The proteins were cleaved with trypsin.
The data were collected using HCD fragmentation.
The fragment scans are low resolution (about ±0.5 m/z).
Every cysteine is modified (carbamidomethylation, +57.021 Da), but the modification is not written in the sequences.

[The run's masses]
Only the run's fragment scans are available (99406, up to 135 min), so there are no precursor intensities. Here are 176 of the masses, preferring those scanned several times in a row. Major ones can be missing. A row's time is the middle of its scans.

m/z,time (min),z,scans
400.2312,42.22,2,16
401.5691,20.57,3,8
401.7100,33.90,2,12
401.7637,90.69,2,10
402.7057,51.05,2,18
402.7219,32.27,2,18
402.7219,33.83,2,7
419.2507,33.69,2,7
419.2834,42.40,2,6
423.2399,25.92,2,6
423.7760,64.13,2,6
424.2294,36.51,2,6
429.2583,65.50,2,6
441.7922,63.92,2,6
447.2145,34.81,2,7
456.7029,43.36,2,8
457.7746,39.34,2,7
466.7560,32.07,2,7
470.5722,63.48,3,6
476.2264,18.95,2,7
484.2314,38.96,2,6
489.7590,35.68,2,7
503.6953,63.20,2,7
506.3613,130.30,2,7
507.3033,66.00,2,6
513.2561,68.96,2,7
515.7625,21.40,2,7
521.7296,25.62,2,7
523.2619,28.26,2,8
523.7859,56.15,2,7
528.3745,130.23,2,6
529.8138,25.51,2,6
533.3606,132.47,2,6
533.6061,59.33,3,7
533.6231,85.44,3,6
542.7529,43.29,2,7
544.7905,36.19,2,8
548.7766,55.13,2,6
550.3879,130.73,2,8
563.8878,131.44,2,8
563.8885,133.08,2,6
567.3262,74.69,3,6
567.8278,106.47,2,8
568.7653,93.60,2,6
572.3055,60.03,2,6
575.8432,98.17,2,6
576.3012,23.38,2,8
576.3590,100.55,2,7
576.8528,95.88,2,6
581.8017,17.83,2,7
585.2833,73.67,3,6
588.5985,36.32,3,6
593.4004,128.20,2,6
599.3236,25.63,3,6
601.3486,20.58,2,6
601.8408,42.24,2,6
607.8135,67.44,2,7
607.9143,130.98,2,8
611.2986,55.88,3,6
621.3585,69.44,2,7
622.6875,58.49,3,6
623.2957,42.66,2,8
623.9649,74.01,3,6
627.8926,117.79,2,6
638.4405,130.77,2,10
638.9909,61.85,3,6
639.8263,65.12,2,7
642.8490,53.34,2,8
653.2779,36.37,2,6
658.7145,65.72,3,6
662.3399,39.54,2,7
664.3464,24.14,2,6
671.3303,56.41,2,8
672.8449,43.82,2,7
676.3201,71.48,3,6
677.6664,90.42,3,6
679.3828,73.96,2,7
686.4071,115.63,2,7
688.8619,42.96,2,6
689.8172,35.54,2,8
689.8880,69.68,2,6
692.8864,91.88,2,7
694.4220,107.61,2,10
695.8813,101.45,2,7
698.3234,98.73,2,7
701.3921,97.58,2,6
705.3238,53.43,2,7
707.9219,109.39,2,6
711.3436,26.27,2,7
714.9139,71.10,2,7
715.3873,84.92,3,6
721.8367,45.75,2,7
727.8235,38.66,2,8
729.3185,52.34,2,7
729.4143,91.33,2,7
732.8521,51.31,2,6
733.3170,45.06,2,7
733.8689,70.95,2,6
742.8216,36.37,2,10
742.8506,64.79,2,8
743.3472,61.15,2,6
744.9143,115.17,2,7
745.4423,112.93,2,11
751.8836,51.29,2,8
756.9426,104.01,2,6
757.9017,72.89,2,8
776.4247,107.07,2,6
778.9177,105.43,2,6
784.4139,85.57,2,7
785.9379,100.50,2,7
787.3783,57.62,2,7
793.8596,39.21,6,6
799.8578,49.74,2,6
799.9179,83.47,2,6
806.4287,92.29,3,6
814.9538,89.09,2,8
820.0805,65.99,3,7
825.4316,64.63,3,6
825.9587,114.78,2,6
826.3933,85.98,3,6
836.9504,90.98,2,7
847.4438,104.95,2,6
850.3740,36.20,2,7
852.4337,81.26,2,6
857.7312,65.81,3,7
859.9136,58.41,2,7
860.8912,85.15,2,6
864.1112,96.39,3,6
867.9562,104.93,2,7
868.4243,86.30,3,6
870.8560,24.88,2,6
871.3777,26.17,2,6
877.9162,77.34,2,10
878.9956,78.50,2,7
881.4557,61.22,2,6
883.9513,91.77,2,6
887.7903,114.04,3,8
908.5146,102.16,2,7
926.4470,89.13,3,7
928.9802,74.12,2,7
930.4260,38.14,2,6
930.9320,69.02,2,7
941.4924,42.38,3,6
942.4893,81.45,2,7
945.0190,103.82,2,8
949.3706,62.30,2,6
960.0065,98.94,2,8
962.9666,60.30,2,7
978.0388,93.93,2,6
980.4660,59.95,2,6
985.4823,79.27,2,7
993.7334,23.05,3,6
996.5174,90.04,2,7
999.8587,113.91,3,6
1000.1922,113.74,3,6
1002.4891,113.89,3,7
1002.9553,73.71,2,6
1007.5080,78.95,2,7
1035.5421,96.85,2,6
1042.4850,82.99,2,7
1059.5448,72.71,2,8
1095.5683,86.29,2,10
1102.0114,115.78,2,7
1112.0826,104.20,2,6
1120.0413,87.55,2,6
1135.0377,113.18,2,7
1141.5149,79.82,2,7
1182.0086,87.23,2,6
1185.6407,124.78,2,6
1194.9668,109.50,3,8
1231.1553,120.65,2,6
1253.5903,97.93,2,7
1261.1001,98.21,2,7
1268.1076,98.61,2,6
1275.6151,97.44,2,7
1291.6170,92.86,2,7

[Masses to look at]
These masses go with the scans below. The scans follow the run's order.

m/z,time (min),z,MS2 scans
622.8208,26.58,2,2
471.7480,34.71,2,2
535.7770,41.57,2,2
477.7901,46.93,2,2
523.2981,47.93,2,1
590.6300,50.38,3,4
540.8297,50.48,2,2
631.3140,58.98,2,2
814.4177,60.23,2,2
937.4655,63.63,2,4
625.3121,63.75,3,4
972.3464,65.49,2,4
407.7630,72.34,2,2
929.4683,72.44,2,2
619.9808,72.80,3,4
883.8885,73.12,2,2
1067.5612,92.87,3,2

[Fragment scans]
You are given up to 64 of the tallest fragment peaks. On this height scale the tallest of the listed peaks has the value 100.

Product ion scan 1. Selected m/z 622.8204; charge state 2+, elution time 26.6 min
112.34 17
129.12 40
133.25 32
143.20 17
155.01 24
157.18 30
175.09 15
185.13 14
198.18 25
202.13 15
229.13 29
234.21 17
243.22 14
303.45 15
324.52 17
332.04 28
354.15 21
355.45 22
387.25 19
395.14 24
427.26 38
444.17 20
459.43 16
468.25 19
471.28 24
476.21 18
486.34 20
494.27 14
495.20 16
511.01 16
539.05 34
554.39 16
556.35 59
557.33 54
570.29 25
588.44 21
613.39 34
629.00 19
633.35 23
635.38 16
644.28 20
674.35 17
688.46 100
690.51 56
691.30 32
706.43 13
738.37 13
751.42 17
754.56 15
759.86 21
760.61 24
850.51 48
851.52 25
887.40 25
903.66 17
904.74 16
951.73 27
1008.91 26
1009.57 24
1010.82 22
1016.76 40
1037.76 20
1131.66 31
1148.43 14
Peak identities: y1 +R at 175.09, y8 at 688.46, y11 +GSA at 903.66, y15 at 1131.66, b7 at 486.34, y1-H2O at 157.18, b7-H2O at 468.25, a2 at 143.20
What it could be:
#1 IGGGGGSAGGGAIGTR: very likely

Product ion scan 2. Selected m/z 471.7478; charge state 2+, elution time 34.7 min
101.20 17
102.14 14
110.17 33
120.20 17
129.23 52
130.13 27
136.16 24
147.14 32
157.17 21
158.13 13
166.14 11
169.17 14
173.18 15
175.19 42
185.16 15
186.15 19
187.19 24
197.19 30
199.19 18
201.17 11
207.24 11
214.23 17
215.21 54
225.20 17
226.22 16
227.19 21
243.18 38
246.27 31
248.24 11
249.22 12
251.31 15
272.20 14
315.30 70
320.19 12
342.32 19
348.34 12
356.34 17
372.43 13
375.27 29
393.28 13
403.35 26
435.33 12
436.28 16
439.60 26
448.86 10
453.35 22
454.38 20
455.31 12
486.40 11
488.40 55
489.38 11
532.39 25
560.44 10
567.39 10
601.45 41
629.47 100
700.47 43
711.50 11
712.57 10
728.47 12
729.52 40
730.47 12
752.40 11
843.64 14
Peak identities: y1 +R at 175.19, y3 +VE at 403.35, y4 +E at 532.39, y5 +P at 629.47, y5²⁺ at 315.30, y6 +A at 700.47, b2 +EL at 243.18, y1-H2O at 157.17, b2-H2O at 225.20, b4-H2O at 393.28, a2 at 215.21
What it could be:
#1 ELAPEVER: near certain

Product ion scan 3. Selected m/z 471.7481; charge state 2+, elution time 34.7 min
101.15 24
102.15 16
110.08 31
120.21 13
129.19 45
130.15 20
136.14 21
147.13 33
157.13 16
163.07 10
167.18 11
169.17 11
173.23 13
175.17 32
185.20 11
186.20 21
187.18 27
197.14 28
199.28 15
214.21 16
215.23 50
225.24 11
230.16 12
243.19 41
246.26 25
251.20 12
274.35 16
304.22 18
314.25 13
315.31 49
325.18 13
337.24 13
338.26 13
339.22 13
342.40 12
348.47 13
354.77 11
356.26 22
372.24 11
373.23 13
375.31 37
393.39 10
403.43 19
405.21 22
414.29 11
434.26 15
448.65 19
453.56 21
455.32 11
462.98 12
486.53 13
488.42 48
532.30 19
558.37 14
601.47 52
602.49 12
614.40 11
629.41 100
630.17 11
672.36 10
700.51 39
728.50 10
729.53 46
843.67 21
The same precursor as scan 2 and at about the same time. Recurring here: that scan's b2, y1, y3, y4, y5, y5²⁺ and y6.
Peak identities: y1 +R at 175.17, y2 +E at 304.22, y3 +V at 403.43, y4 +E at 532.30, y5 +P at 629.41, y5²⁺ at 315.31, y6 +A at 700.51, b2 +EL at 243.19, b3 +A at 314.25, y1-H2O at 157.13, b2-H2O at 225.24, a2 at 215.23, precursor-H2O²⁺ at 462.98
What it could be:
#1 ELAPEVER: near certain

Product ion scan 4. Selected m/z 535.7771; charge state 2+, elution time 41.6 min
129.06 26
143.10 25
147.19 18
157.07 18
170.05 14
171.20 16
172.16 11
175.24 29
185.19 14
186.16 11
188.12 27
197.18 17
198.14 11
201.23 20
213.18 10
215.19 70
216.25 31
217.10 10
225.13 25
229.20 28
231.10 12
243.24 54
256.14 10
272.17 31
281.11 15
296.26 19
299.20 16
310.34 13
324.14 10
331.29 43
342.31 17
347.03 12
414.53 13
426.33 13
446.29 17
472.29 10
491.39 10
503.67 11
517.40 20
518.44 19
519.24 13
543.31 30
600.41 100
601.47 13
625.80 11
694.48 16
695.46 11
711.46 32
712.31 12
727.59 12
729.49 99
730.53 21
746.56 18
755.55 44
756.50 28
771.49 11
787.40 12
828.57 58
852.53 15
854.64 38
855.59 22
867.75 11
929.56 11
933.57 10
Peak identities: y1 +R at 175.24, y3 +GV at 331.29, y4 +D at 446.29, y5 +P at 543.31, y5²⁺ at 272.17, y6 +G at 600.41, y7 +E at 729.49, y8 +V at 828.57, b2 +EL at 243.24, b3 +V at 342.31, b2-H2O at 225.13, a2 at 215.19, y6 isotope at 601.47, y7 isotope at 730.53
What it could be:
#1 ELVEGPDGVR: near certain

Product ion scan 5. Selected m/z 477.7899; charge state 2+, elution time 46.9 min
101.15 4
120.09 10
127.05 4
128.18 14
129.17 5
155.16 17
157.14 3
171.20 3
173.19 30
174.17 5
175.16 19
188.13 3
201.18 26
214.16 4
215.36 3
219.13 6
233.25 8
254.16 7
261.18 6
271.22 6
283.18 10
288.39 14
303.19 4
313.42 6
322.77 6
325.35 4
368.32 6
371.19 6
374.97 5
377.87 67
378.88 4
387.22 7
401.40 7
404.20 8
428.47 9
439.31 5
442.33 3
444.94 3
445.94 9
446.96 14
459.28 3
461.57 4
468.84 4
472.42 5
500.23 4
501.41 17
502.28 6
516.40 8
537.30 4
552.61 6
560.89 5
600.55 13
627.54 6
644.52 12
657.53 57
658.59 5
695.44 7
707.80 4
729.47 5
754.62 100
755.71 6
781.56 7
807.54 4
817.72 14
Peak identities: y1 +R at 175.16, y2 +L at 288.39, y3 +V at 387.22, y4 +N at 501.41, y5 +V at 600.55, y6 +G at 657.53, y7 +P at 754.62, y7²⁺ at 377.87, y8²⁺ +T at 428.47, b2 +VT at 201.18, a2 at 173.19, y4 isotope at 502.28, y6 isotope at 658.59, y7 isotope at 755.71
What it could be:
#1 VTPGVNVLR: near certain

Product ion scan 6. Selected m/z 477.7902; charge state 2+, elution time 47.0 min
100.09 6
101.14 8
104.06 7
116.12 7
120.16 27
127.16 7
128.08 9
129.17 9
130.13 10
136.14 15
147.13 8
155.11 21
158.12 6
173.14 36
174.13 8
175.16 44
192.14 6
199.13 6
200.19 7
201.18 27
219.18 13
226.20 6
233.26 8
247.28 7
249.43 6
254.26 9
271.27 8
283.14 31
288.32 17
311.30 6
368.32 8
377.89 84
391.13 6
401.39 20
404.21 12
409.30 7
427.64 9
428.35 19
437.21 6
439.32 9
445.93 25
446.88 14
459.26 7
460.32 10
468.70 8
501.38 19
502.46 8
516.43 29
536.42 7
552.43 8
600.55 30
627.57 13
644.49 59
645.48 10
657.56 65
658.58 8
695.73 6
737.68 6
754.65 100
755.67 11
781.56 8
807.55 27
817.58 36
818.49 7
The same precursor as scan 5 and at about the same time. The peaks in common include that scan's y1, y2, y4, y5, y6, y7, y7²⁺ and y8²⁺.
Peak identities: y1 +R at 175.16, y2 +L at 288.32, y4 +NV at 501.38, y5 +V at 600.55, y6 +G at 657.56, y7 +P at 754.65, y7²⁺ at 377.89, y8²⁺ +T at 428.35, b2 +VT at 201.18, y1-NH3 at 158.12, y2-NH3 at 271.27, y7-NH3 at 737.68, a2 at 173.14, y4 isotope at 502.46, y6 isotope at 658.58, y7 isotope at 755.67
What it could be:
#1 VTPGVNVLR: near certain

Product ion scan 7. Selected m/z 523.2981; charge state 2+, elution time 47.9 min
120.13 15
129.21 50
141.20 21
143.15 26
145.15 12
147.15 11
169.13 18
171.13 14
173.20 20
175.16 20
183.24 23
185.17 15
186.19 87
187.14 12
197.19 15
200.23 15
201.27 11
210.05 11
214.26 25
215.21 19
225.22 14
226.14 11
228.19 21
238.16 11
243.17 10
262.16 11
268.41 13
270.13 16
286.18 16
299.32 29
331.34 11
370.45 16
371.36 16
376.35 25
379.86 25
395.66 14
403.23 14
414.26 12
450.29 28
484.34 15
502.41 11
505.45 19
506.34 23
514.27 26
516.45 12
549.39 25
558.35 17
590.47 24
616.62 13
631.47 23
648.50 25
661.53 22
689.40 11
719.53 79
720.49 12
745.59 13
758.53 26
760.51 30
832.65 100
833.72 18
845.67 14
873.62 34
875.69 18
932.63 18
Peak identities: y1 +K at 147.15, y3 +LA at 331.34, y7 at 745.59, y8 +S at 832.65, b2 +NV at 214.26, y1-H2O at 129.21, y2-H2O at 200.23, b2-NH3 at 197.19, a2 at 186.19, precursor-H2O²⁺ at 514.27, y8 isotope at 833.72
What it could be:
#1 NVSEATLLAK: very likely

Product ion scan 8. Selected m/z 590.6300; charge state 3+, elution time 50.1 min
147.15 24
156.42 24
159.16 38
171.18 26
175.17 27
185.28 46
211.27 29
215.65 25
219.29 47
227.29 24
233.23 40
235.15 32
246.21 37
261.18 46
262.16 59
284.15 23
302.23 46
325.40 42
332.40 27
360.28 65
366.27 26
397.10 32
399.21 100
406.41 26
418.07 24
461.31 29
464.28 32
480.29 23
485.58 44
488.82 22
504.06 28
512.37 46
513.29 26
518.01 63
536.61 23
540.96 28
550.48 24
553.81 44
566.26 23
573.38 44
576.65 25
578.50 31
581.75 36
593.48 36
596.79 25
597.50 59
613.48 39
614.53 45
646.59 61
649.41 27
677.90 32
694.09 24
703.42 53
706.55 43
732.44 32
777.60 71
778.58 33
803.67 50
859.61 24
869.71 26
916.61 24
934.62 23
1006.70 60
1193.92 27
Peak identities: y1 +R at 175.17, y2 +S at 262.16, y3 +H at 399.21, y4 +I at 512.37, y5 +H at 649.41, y5²⁺ at 325.40, y6 +G at 706.55, y7 +A at 777.60, y9 +ND at 1006.70, y11²⁺ +SV at 596.79, y12²⁺ +V at 646.59, b2 +FA at 219.29, b3 +M[Oxidation] at 366.27, b5 +LV at 578.50, y13-H2O²⁺ at 694.09, b4-H2O at 461.31, a5 at 550.48, y9²⁺ or b14³⁺ at 504.06, y7 isotope at 778.58
What it could be:
#1 FAM[Oxidation]LVSVNDAGHIHSR: near certain

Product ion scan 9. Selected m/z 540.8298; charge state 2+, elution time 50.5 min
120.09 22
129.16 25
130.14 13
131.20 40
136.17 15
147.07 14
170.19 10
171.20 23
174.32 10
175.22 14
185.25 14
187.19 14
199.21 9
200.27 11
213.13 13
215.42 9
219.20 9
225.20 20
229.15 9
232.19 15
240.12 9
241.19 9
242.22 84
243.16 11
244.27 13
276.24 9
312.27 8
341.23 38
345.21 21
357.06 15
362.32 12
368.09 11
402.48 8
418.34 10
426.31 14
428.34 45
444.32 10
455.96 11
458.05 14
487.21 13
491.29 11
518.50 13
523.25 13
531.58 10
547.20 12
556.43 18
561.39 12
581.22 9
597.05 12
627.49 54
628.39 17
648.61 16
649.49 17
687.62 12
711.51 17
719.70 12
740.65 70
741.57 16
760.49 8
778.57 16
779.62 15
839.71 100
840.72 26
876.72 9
Peak identities: y1 +R at 175.22, y2 +G at 232.19, y4 +PV at 428.34, y5 +Q at 556.43, y6 +A at 627.49, y7 +L at 740.65, y8 +V at 839.71, b2 +LQ at 242.22, b3 +V at 341.23, b2-NH3 at 225.20, a4 at 426.31, y6 isotope at 628.39, y7 isotope at 741.57, y8 isotope at 840.72
What it could be:
#1 LQVLAQPVGR: near certain

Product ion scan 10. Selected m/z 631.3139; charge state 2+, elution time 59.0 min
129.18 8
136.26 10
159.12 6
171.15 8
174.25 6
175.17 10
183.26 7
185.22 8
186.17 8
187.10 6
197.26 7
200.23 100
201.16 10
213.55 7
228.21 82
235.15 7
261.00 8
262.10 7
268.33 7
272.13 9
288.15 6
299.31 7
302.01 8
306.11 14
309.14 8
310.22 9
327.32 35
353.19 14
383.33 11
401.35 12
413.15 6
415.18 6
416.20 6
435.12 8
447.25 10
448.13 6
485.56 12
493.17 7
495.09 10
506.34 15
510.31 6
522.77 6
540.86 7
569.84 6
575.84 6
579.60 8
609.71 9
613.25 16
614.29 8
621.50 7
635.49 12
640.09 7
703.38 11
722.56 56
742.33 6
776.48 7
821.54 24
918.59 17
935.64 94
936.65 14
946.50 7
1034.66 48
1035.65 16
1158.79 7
Peak identities: y1 +R at 175.17, y2 +M at 306.11, y4 +AE at 506.34, y5 +E at 635.49, y6 +S at 722.56, y7 +V at 821.54, y8 +N at 935.64, y9 +V at 1034.66, b2 +NL at 228.21, b3 +V at 327.32, y2-H2O at 288.15, y8-NH3 at 918.59, b3-NH3 at 310.22, a2 at 200.23, a3 at 299.31, y8 isotope at 936.65, y9 isotope at 1035.65
What it could be:
#1 NLVNVSEAEMR: near certain

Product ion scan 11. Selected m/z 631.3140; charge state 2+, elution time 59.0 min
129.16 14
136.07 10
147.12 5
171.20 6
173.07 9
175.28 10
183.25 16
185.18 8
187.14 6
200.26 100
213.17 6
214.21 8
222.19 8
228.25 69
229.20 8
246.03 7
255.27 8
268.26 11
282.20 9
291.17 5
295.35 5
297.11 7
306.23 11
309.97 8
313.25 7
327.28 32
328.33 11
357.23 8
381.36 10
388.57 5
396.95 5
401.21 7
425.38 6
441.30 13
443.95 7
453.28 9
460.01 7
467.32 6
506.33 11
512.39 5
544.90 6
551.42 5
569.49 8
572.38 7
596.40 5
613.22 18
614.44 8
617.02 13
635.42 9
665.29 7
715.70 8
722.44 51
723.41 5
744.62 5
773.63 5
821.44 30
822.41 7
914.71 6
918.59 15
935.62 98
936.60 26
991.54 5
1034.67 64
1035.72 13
The same precursor as scan 10 and at about the same time. The peaks in common include scan 10's y1, y2, y4, y5, y6, y7, y8 and y9.
Peak identities: y1 +R at 175.28, y2 +M at 306.23, y4 +AE at 506.33, y5 +E at 635.42, y6 +S at 722.44, y7 +V at 821.44, y8 +N at 935.62, y9 +V at 1034.67, b2 +NL at 228.25, b3 +V at 327.28, b4 +N at 441.30, y8-NH3 at 918.59, a2 at 200.26, a5 at 512.39, y6 isotope at 723.41, y7 isotope at 822.41, y8 isotope at 936.60, y9 isotope at 1035.72
What it could be:
#1 NLVNVSEAEMR: near certain

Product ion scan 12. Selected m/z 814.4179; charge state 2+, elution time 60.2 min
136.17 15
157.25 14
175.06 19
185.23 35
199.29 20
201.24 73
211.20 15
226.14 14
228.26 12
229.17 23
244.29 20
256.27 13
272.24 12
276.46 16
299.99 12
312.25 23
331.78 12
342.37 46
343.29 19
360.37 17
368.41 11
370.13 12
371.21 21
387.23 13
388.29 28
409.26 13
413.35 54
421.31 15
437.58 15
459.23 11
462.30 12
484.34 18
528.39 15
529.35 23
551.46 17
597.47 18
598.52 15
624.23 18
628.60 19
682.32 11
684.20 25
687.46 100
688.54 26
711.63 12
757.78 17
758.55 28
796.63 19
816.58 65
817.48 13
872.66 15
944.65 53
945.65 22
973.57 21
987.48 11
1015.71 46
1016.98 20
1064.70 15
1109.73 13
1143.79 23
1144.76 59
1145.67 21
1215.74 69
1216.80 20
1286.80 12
Peak identities: y1 +R at 175.06, y10 at 1144.76, y11 +A at 1215.74, b2 +LA at 185.23, b4 +DL at 413.35, b5 +A at 484.34, y2-H2O at 228.26, y2-NH3 at 229.17, a3 at 272.24, a2 or y1-H2O at 157.25, y10 isotope at 1145.67, y11 isotope at 1216.80
What it could be:
#1 LADLANDADIIEQAR: likely

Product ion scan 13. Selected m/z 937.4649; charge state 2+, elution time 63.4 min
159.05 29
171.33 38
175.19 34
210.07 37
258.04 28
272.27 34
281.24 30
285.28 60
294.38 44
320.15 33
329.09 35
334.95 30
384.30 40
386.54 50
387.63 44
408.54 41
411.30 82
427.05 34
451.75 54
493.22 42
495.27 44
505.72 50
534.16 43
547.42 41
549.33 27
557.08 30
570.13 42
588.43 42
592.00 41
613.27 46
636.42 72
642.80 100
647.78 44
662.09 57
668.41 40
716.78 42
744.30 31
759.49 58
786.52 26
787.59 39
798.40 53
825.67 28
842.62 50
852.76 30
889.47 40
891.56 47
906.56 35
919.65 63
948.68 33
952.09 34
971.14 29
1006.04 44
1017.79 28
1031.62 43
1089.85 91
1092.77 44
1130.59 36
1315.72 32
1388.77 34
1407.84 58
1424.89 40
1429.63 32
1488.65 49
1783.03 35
Peak identities: y1 +R at 175.19, y2 +P at 272.27, y11 at 1089.85, b3 +TFH at 386.54, b9 at 842.62, y7-NH3 at 786.52, b9-NH3 at 825.67
What it could be:
#1 TFHTGGIAGGGDITM[Oxidation]GLPR: very likely

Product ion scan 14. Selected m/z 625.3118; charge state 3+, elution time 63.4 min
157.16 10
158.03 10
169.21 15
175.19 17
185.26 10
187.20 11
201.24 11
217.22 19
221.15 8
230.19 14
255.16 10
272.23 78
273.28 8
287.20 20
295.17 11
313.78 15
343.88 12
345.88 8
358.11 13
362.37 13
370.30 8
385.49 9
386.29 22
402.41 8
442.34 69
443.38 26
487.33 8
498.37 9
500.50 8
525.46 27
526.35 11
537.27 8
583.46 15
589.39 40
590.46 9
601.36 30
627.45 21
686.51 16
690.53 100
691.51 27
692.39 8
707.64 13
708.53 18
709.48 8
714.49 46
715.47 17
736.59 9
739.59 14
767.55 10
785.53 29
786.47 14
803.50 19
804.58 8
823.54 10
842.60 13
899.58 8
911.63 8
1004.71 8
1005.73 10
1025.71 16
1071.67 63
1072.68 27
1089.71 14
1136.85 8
The same neutral mass as scan 13, at another charge and at about the same time. The peaks in common include that scan's b3, y1, y2 and y11.
Peak identities: y1 +R at 175.19, y2 +P at 272.23, y3 +L at 385.49, y4 +G at 442.34, y5 +M[Oxidation] at 589.39, y6 +T at 690.53, y6²⁺ at 345.88, y7 +I at 803.50, y7²⁺ at 402.41, y11 at 1089.71, b3 +TFH at 386.29, b4 +T at 487.33, b6 +GG at 601.36, b7 +I at 714.49, b10 +AGG at 899.58, b12 +GD at 1071.67, y1-H2O at 157.16, a2 at 221.15, b8 or y7-H2O at 785.53, y4 isotope at 443.38, y5 isotope at 590.46, y6 isotope at 691.51, b7 isotope at 715.47, b12 isotope at 1072.68
What it could be:
#1 TFHTGGIAGGGDITM[Oxidation]GLPR: near certain

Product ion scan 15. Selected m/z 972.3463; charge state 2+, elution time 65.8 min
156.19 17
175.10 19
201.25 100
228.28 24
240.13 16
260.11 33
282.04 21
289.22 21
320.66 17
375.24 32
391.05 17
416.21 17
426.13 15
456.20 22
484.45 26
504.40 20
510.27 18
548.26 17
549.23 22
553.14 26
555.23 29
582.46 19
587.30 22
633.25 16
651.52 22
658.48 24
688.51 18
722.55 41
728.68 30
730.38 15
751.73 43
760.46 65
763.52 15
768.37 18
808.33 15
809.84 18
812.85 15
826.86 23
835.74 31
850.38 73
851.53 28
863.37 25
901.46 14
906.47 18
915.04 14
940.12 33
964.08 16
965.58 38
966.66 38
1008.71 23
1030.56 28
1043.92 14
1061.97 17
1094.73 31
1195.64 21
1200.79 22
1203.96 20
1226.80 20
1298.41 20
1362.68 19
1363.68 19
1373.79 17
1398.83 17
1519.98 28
Peak identities: y2 +IK at 260.11, y3 +D at 375.24, y4 +E at 504.40, y5 +M[Oxidation] at 651.52, y6 +A at 722.55, y8 +DQ at 965.58, y9 +E at 1094.73, y11 +S[Phospho]T at 1362.68, y15²⁺ at 915.04, b5 at 582.46, b7 +S[Phospho]T at 850.38, b5-H3PO4 at 484.45, a2 at 201.25, y10 or b11-H3PO4 at 1195.64, b7 isotope at 851.53, y11 isotope at 1363.68
What it could be:
#1 DIGS[Phospho]ES[Phospho]TEDQAM[Oxidation]EDIK: very likely
#2 DIGS[Phospho]EST[Phospho]EDQAM[Oxidation]EDIK: long shot
Too few site-determining ions to place the modification firmly.

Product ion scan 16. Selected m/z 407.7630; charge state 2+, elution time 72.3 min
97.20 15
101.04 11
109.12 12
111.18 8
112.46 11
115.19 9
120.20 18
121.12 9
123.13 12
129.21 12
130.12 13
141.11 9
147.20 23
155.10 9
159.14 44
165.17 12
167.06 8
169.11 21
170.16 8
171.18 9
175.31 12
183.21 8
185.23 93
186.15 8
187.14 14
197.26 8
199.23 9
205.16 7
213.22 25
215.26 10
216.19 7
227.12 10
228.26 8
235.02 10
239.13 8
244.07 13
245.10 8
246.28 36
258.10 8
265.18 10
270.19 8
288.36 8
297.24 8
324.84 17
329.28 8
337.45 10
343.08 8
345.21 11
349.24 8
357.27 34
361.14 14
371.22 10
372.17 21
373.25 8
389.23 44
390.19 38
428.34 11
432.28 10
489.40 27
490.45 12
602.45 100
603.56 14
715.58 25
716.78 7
Peak identities: y1 +K at 147.20, y2 +V at 246.28, y3 +W at 432.28, y4 +G at 489.40, y5 +L at 602.45, y6 +L at 715.58, b2 +VL at 213.22, y1-H2O at 129.21, y1-NH3 at 130.12, a2 at 185.23, imm W at 159.14, y5 isotope at 603.56
What it could be:
#1 VLLGWVK: near certain

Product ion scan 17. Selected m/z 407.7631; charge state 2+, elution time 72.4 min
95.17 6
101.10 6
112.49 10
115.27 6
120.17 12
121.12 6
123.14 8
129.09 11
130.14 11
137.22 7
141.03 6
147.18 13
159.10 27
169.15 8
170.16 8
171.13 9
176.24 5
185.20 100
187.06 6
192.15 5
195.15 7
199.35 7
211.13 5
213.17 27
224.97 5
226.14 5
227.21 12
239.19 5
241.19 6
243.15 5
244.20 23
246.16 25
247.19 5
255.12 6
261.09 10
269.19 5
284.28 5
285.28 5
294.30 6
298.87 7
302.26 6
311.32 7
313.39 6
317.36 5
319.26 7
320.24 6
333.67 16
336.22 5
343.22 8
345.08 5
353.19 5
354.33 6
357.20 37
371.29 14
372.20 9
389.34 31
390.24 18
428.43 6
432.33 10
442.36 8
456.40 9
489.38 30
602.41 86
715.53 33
The same precursor as scan 16 and at about the same time. Shared peaks include scan 16's b2, y1, y2, y3, y4, y5 and y6.
Peak identities: y1 +K at 147.18, y2 +V at 246.16, y3 +W at 432.33, y4 +G at 489.38, y5 +L at 602.41, y6 +L at 715.53, b2 +VL at 213.17, y1-H2O at 129.09, y1-NH3 at 130.14, b2-H2O at 195.15, a2 at 185.20, imm W at 159.10
What it could be:
#1 VLLGWVK: near certain

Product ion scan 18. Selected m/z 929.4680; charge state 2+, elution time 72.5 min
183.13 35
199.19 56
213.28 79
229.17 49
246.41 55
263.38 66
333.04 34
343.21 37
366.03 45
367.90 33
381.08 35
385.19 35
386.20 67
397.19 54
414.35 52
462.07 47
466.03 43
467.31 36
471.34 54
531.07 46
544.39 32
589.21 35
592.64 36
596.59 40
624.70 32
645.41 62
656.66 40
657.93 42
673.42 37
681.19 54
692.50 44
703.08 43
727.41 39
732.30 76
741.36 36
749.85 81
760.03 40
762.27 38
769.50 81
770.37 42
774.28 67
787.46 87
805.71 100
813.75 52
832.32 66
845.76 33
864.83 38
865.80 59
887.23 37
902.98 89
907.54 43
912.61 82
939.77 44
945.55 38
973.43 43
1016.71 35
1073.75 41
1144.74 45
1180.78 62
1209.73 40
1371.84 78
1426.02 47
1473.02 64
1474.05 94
Against scan 14, the neutral mass is about 15.99 Da lighter. Recurring here: that scan's b3 and y3. Moved by the same mass: scan 14's y7 to 787.46, y11 to 1073.75.
Peak identities: y3 +LPR at 385.19, y7 at 787.46, y10 +GGD at 1016.71, y11 +G at 1073.75, y12 +A at 1144.74, y14²⁺ +GI at 657.93, y15 +G at 1371.84, y16 +T at 1473.02, y17²⁺ +H at 805.71, b3 +TFH at 386.20, b5 +TG at 544.39
What it could be:
#1 TFHTGGIAGGGDITMGLPR: near certain

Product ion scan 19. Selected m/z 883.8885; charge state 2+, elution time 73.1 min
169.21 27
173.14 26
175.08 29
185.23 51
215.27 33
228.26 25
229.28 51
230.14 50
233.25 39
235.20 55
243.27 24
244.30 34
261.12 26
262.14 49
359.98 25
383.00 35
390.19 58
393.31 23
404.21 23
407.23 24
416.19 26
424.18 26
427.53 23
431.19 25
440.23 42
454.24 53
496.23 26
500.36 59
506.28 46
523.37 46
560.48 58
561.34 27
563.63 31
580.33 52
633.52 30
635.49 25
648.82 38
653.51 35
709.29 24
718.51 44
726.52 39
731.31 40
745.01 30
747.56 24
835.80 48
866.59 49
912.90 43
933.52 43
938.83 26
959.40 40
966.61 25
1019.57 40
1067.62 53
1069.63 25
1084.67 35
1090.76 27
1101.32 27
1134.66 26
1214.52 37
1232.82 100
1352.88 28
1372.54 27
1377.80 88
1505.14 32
Peak identities: y1 +R at 175.08, y4 +YGQ at 523.37, y6 +AD at 709.29, y9 +AAD at 966.61, y10 +T at 1067.62, y11 +F at 1214.52, y12 +Y at 1377.80, b2 +M[Oxidation]L at 261.12, b3 +E at 390.19, b2-H2O at 243.27, a2 at 233.25
What it could be:
#1 M[Oxidation]LEYFTAADADYGQR: near certain

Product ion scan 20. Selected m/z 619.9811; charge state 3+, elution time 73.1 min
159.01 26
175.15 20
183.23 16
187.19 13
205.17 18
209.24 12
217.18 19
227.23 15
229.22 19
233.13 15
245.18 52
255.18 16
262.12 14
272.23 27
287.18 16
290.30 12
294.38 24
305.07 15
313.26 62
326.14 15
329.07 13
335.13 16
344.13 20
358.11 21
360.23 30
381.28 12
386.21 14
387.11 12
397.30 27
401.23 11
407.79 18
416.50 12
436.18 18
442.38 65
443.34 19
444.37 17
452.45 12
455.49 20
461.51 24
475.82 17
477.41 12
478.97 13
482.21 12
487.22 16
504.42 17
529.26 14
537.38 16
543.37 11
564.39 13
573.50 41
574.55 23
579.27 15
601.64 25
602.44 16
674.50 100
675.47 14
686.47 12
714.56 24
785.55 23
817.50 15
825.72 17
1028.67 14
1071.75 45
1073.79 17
Compared with scan 14, this peptide measures about 15.99 Da lighter. Recurring here: scan 14's b3, b4, b7, b12, y1, y2 and y4. Shifted by that mass: scan 14's y5 to 573.50, y6 to 674.50, y11 to 1073.79.
Peak identities: y1 +R at 175.15, y2 +P at 272.23, y4 +GL at 442.38, y5 +M at 573.50, y6 +T at 674.50, y11 at 1073.79, b3 +TFH at 386.21, b4 +T at 487.22, b7 +GGI at 714.56, b8 +A at 785.55, b11²⁺ +GGG at 478.97, b12 +D at 1071.75, y15²⁺ or a7 at 686.47, y4 isotope at 443.34, y6 isotope at 675.47
What it could be:
#1 TFHTGGIAGGGDITMGLPR: near certain

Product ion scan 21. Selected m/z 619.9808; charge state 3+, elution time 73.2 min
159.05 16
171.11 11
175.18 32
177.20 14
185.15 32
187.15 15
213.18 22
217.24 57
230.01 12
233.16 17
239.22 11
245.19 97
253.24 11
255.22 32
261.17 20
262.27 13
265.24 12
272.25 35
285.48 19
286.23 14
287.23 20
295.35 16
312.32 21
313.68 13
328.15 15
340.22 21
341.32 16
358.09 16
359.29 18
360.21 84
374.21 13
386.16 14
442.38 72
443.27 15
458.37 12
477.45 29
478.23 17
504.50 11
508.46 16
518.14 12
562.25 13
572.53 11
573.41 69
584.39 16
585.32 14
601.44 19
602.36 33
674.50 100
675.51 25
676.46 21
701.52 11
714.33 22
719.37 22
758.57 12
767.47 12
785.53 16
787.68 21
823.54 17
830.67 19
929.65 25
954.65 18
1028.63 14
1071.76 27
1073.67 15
Same precursor as scan 20 and at about the same time. Recurring here: scan 20's b8, y1, y2, y4, y5, y6 and y11.
Peak identities: y1 +R at 175.18, y2 +P at 272.25, y4 +GL at 442.38, y5 +M at 573.41, y5²⁺ at 287.23, y6 +T at 674.50, y7 +I at 787.68, y11 at 1073.67, b6 at 601.44, b8 +IA at 785.53, y2-NH3 at 255.22, b8-H2O at 767.47, y4 isotope at 443.27, y6 isotope at 675.51
What it could be:
#1 TFHTGGIAGGGDITMGLPR: near certain

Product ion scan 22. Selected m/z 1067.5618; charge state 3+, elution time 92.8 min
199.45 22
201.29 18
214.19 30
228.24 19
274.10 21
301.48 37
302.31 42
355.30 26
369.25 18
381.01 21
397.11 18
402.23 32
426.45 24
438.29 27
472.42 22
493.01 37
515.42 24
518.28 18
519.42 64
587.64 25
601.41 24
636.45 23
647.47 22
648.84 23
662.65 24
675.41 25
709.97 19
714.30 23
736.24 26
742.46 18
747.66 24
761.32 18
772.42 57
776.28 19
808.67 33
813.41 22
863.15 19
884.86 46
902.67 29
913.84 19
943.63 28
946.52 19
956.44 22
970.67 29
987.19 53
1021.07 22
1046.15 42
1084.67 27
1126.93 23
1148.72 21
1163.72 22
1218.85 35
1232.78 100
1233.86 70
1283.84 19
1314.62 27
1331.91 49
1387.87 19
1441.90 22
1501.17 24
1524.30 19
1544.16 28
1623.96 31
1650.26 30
Peak identities: y5 at 519.42, y6 +Q at 647.47, y7 +E at 776.28, y8²⁺ +V at 438.29, y11 +PLF at 1232.78, y12 +V at 1331.91, b3 +GDT at 274.10, b8 at 675.41, b9²⁺ +K at 402.23, b17²⁺ at 772.42, b24²⁺ at 1163.72, y2-H2O at 228.24, y13-H2O at 1441.90, b4-H2O at 355.30, a15 at 1387.87, a11 or y28³⁺ at 943.63, y25²⁺ or b14 at 1314.62, y11 isotope at 1233.86
What it could be:
#1 GDTVSGGTKPATLETGAVVQVPLFVEQGTDVK: very likely

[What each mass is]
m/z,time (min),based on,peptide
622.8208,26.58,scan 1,IGGGGGSAGGGAIGTR
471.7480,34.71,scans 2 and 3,ELAPEVER
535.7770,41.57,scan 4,ELVEGPDGVR
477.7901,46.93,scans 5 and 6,VTPGVNVLR
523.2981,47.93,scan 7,NVSEATLLAK
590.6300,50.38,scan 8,FAM[Oxidation]LVSVNDAGHIHSR
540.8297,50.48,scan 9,LQVLAQPVGR
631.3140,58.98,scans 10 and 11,NLVNVSEAEMR
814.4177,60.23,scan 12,LADLANDADIIEQAR (uncertain)
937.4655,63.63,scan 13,TFHTGGIAGGGDITM[Oxidation]GLPR
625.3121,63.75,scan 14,TFHTGGIAGGGDITM[Oxidation]GLPR
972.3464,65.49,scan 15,DIGS[Phospho]ES[Phospho]TEDQAM[Oxidation]EDIK (site uncertain)
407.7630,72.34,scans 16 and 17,VLLGWVK
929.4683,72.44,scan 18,TFHTGGIAGGGDITMGLPR
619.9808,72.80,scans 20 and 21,TFHTGGIAGGGDITMGLPR
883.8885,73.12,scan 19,M[Oxidation]LEYFTAADADYGQR
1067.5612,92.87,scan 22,GDTVSGGTKPATLETGAVVQVPLFVEQGTDVK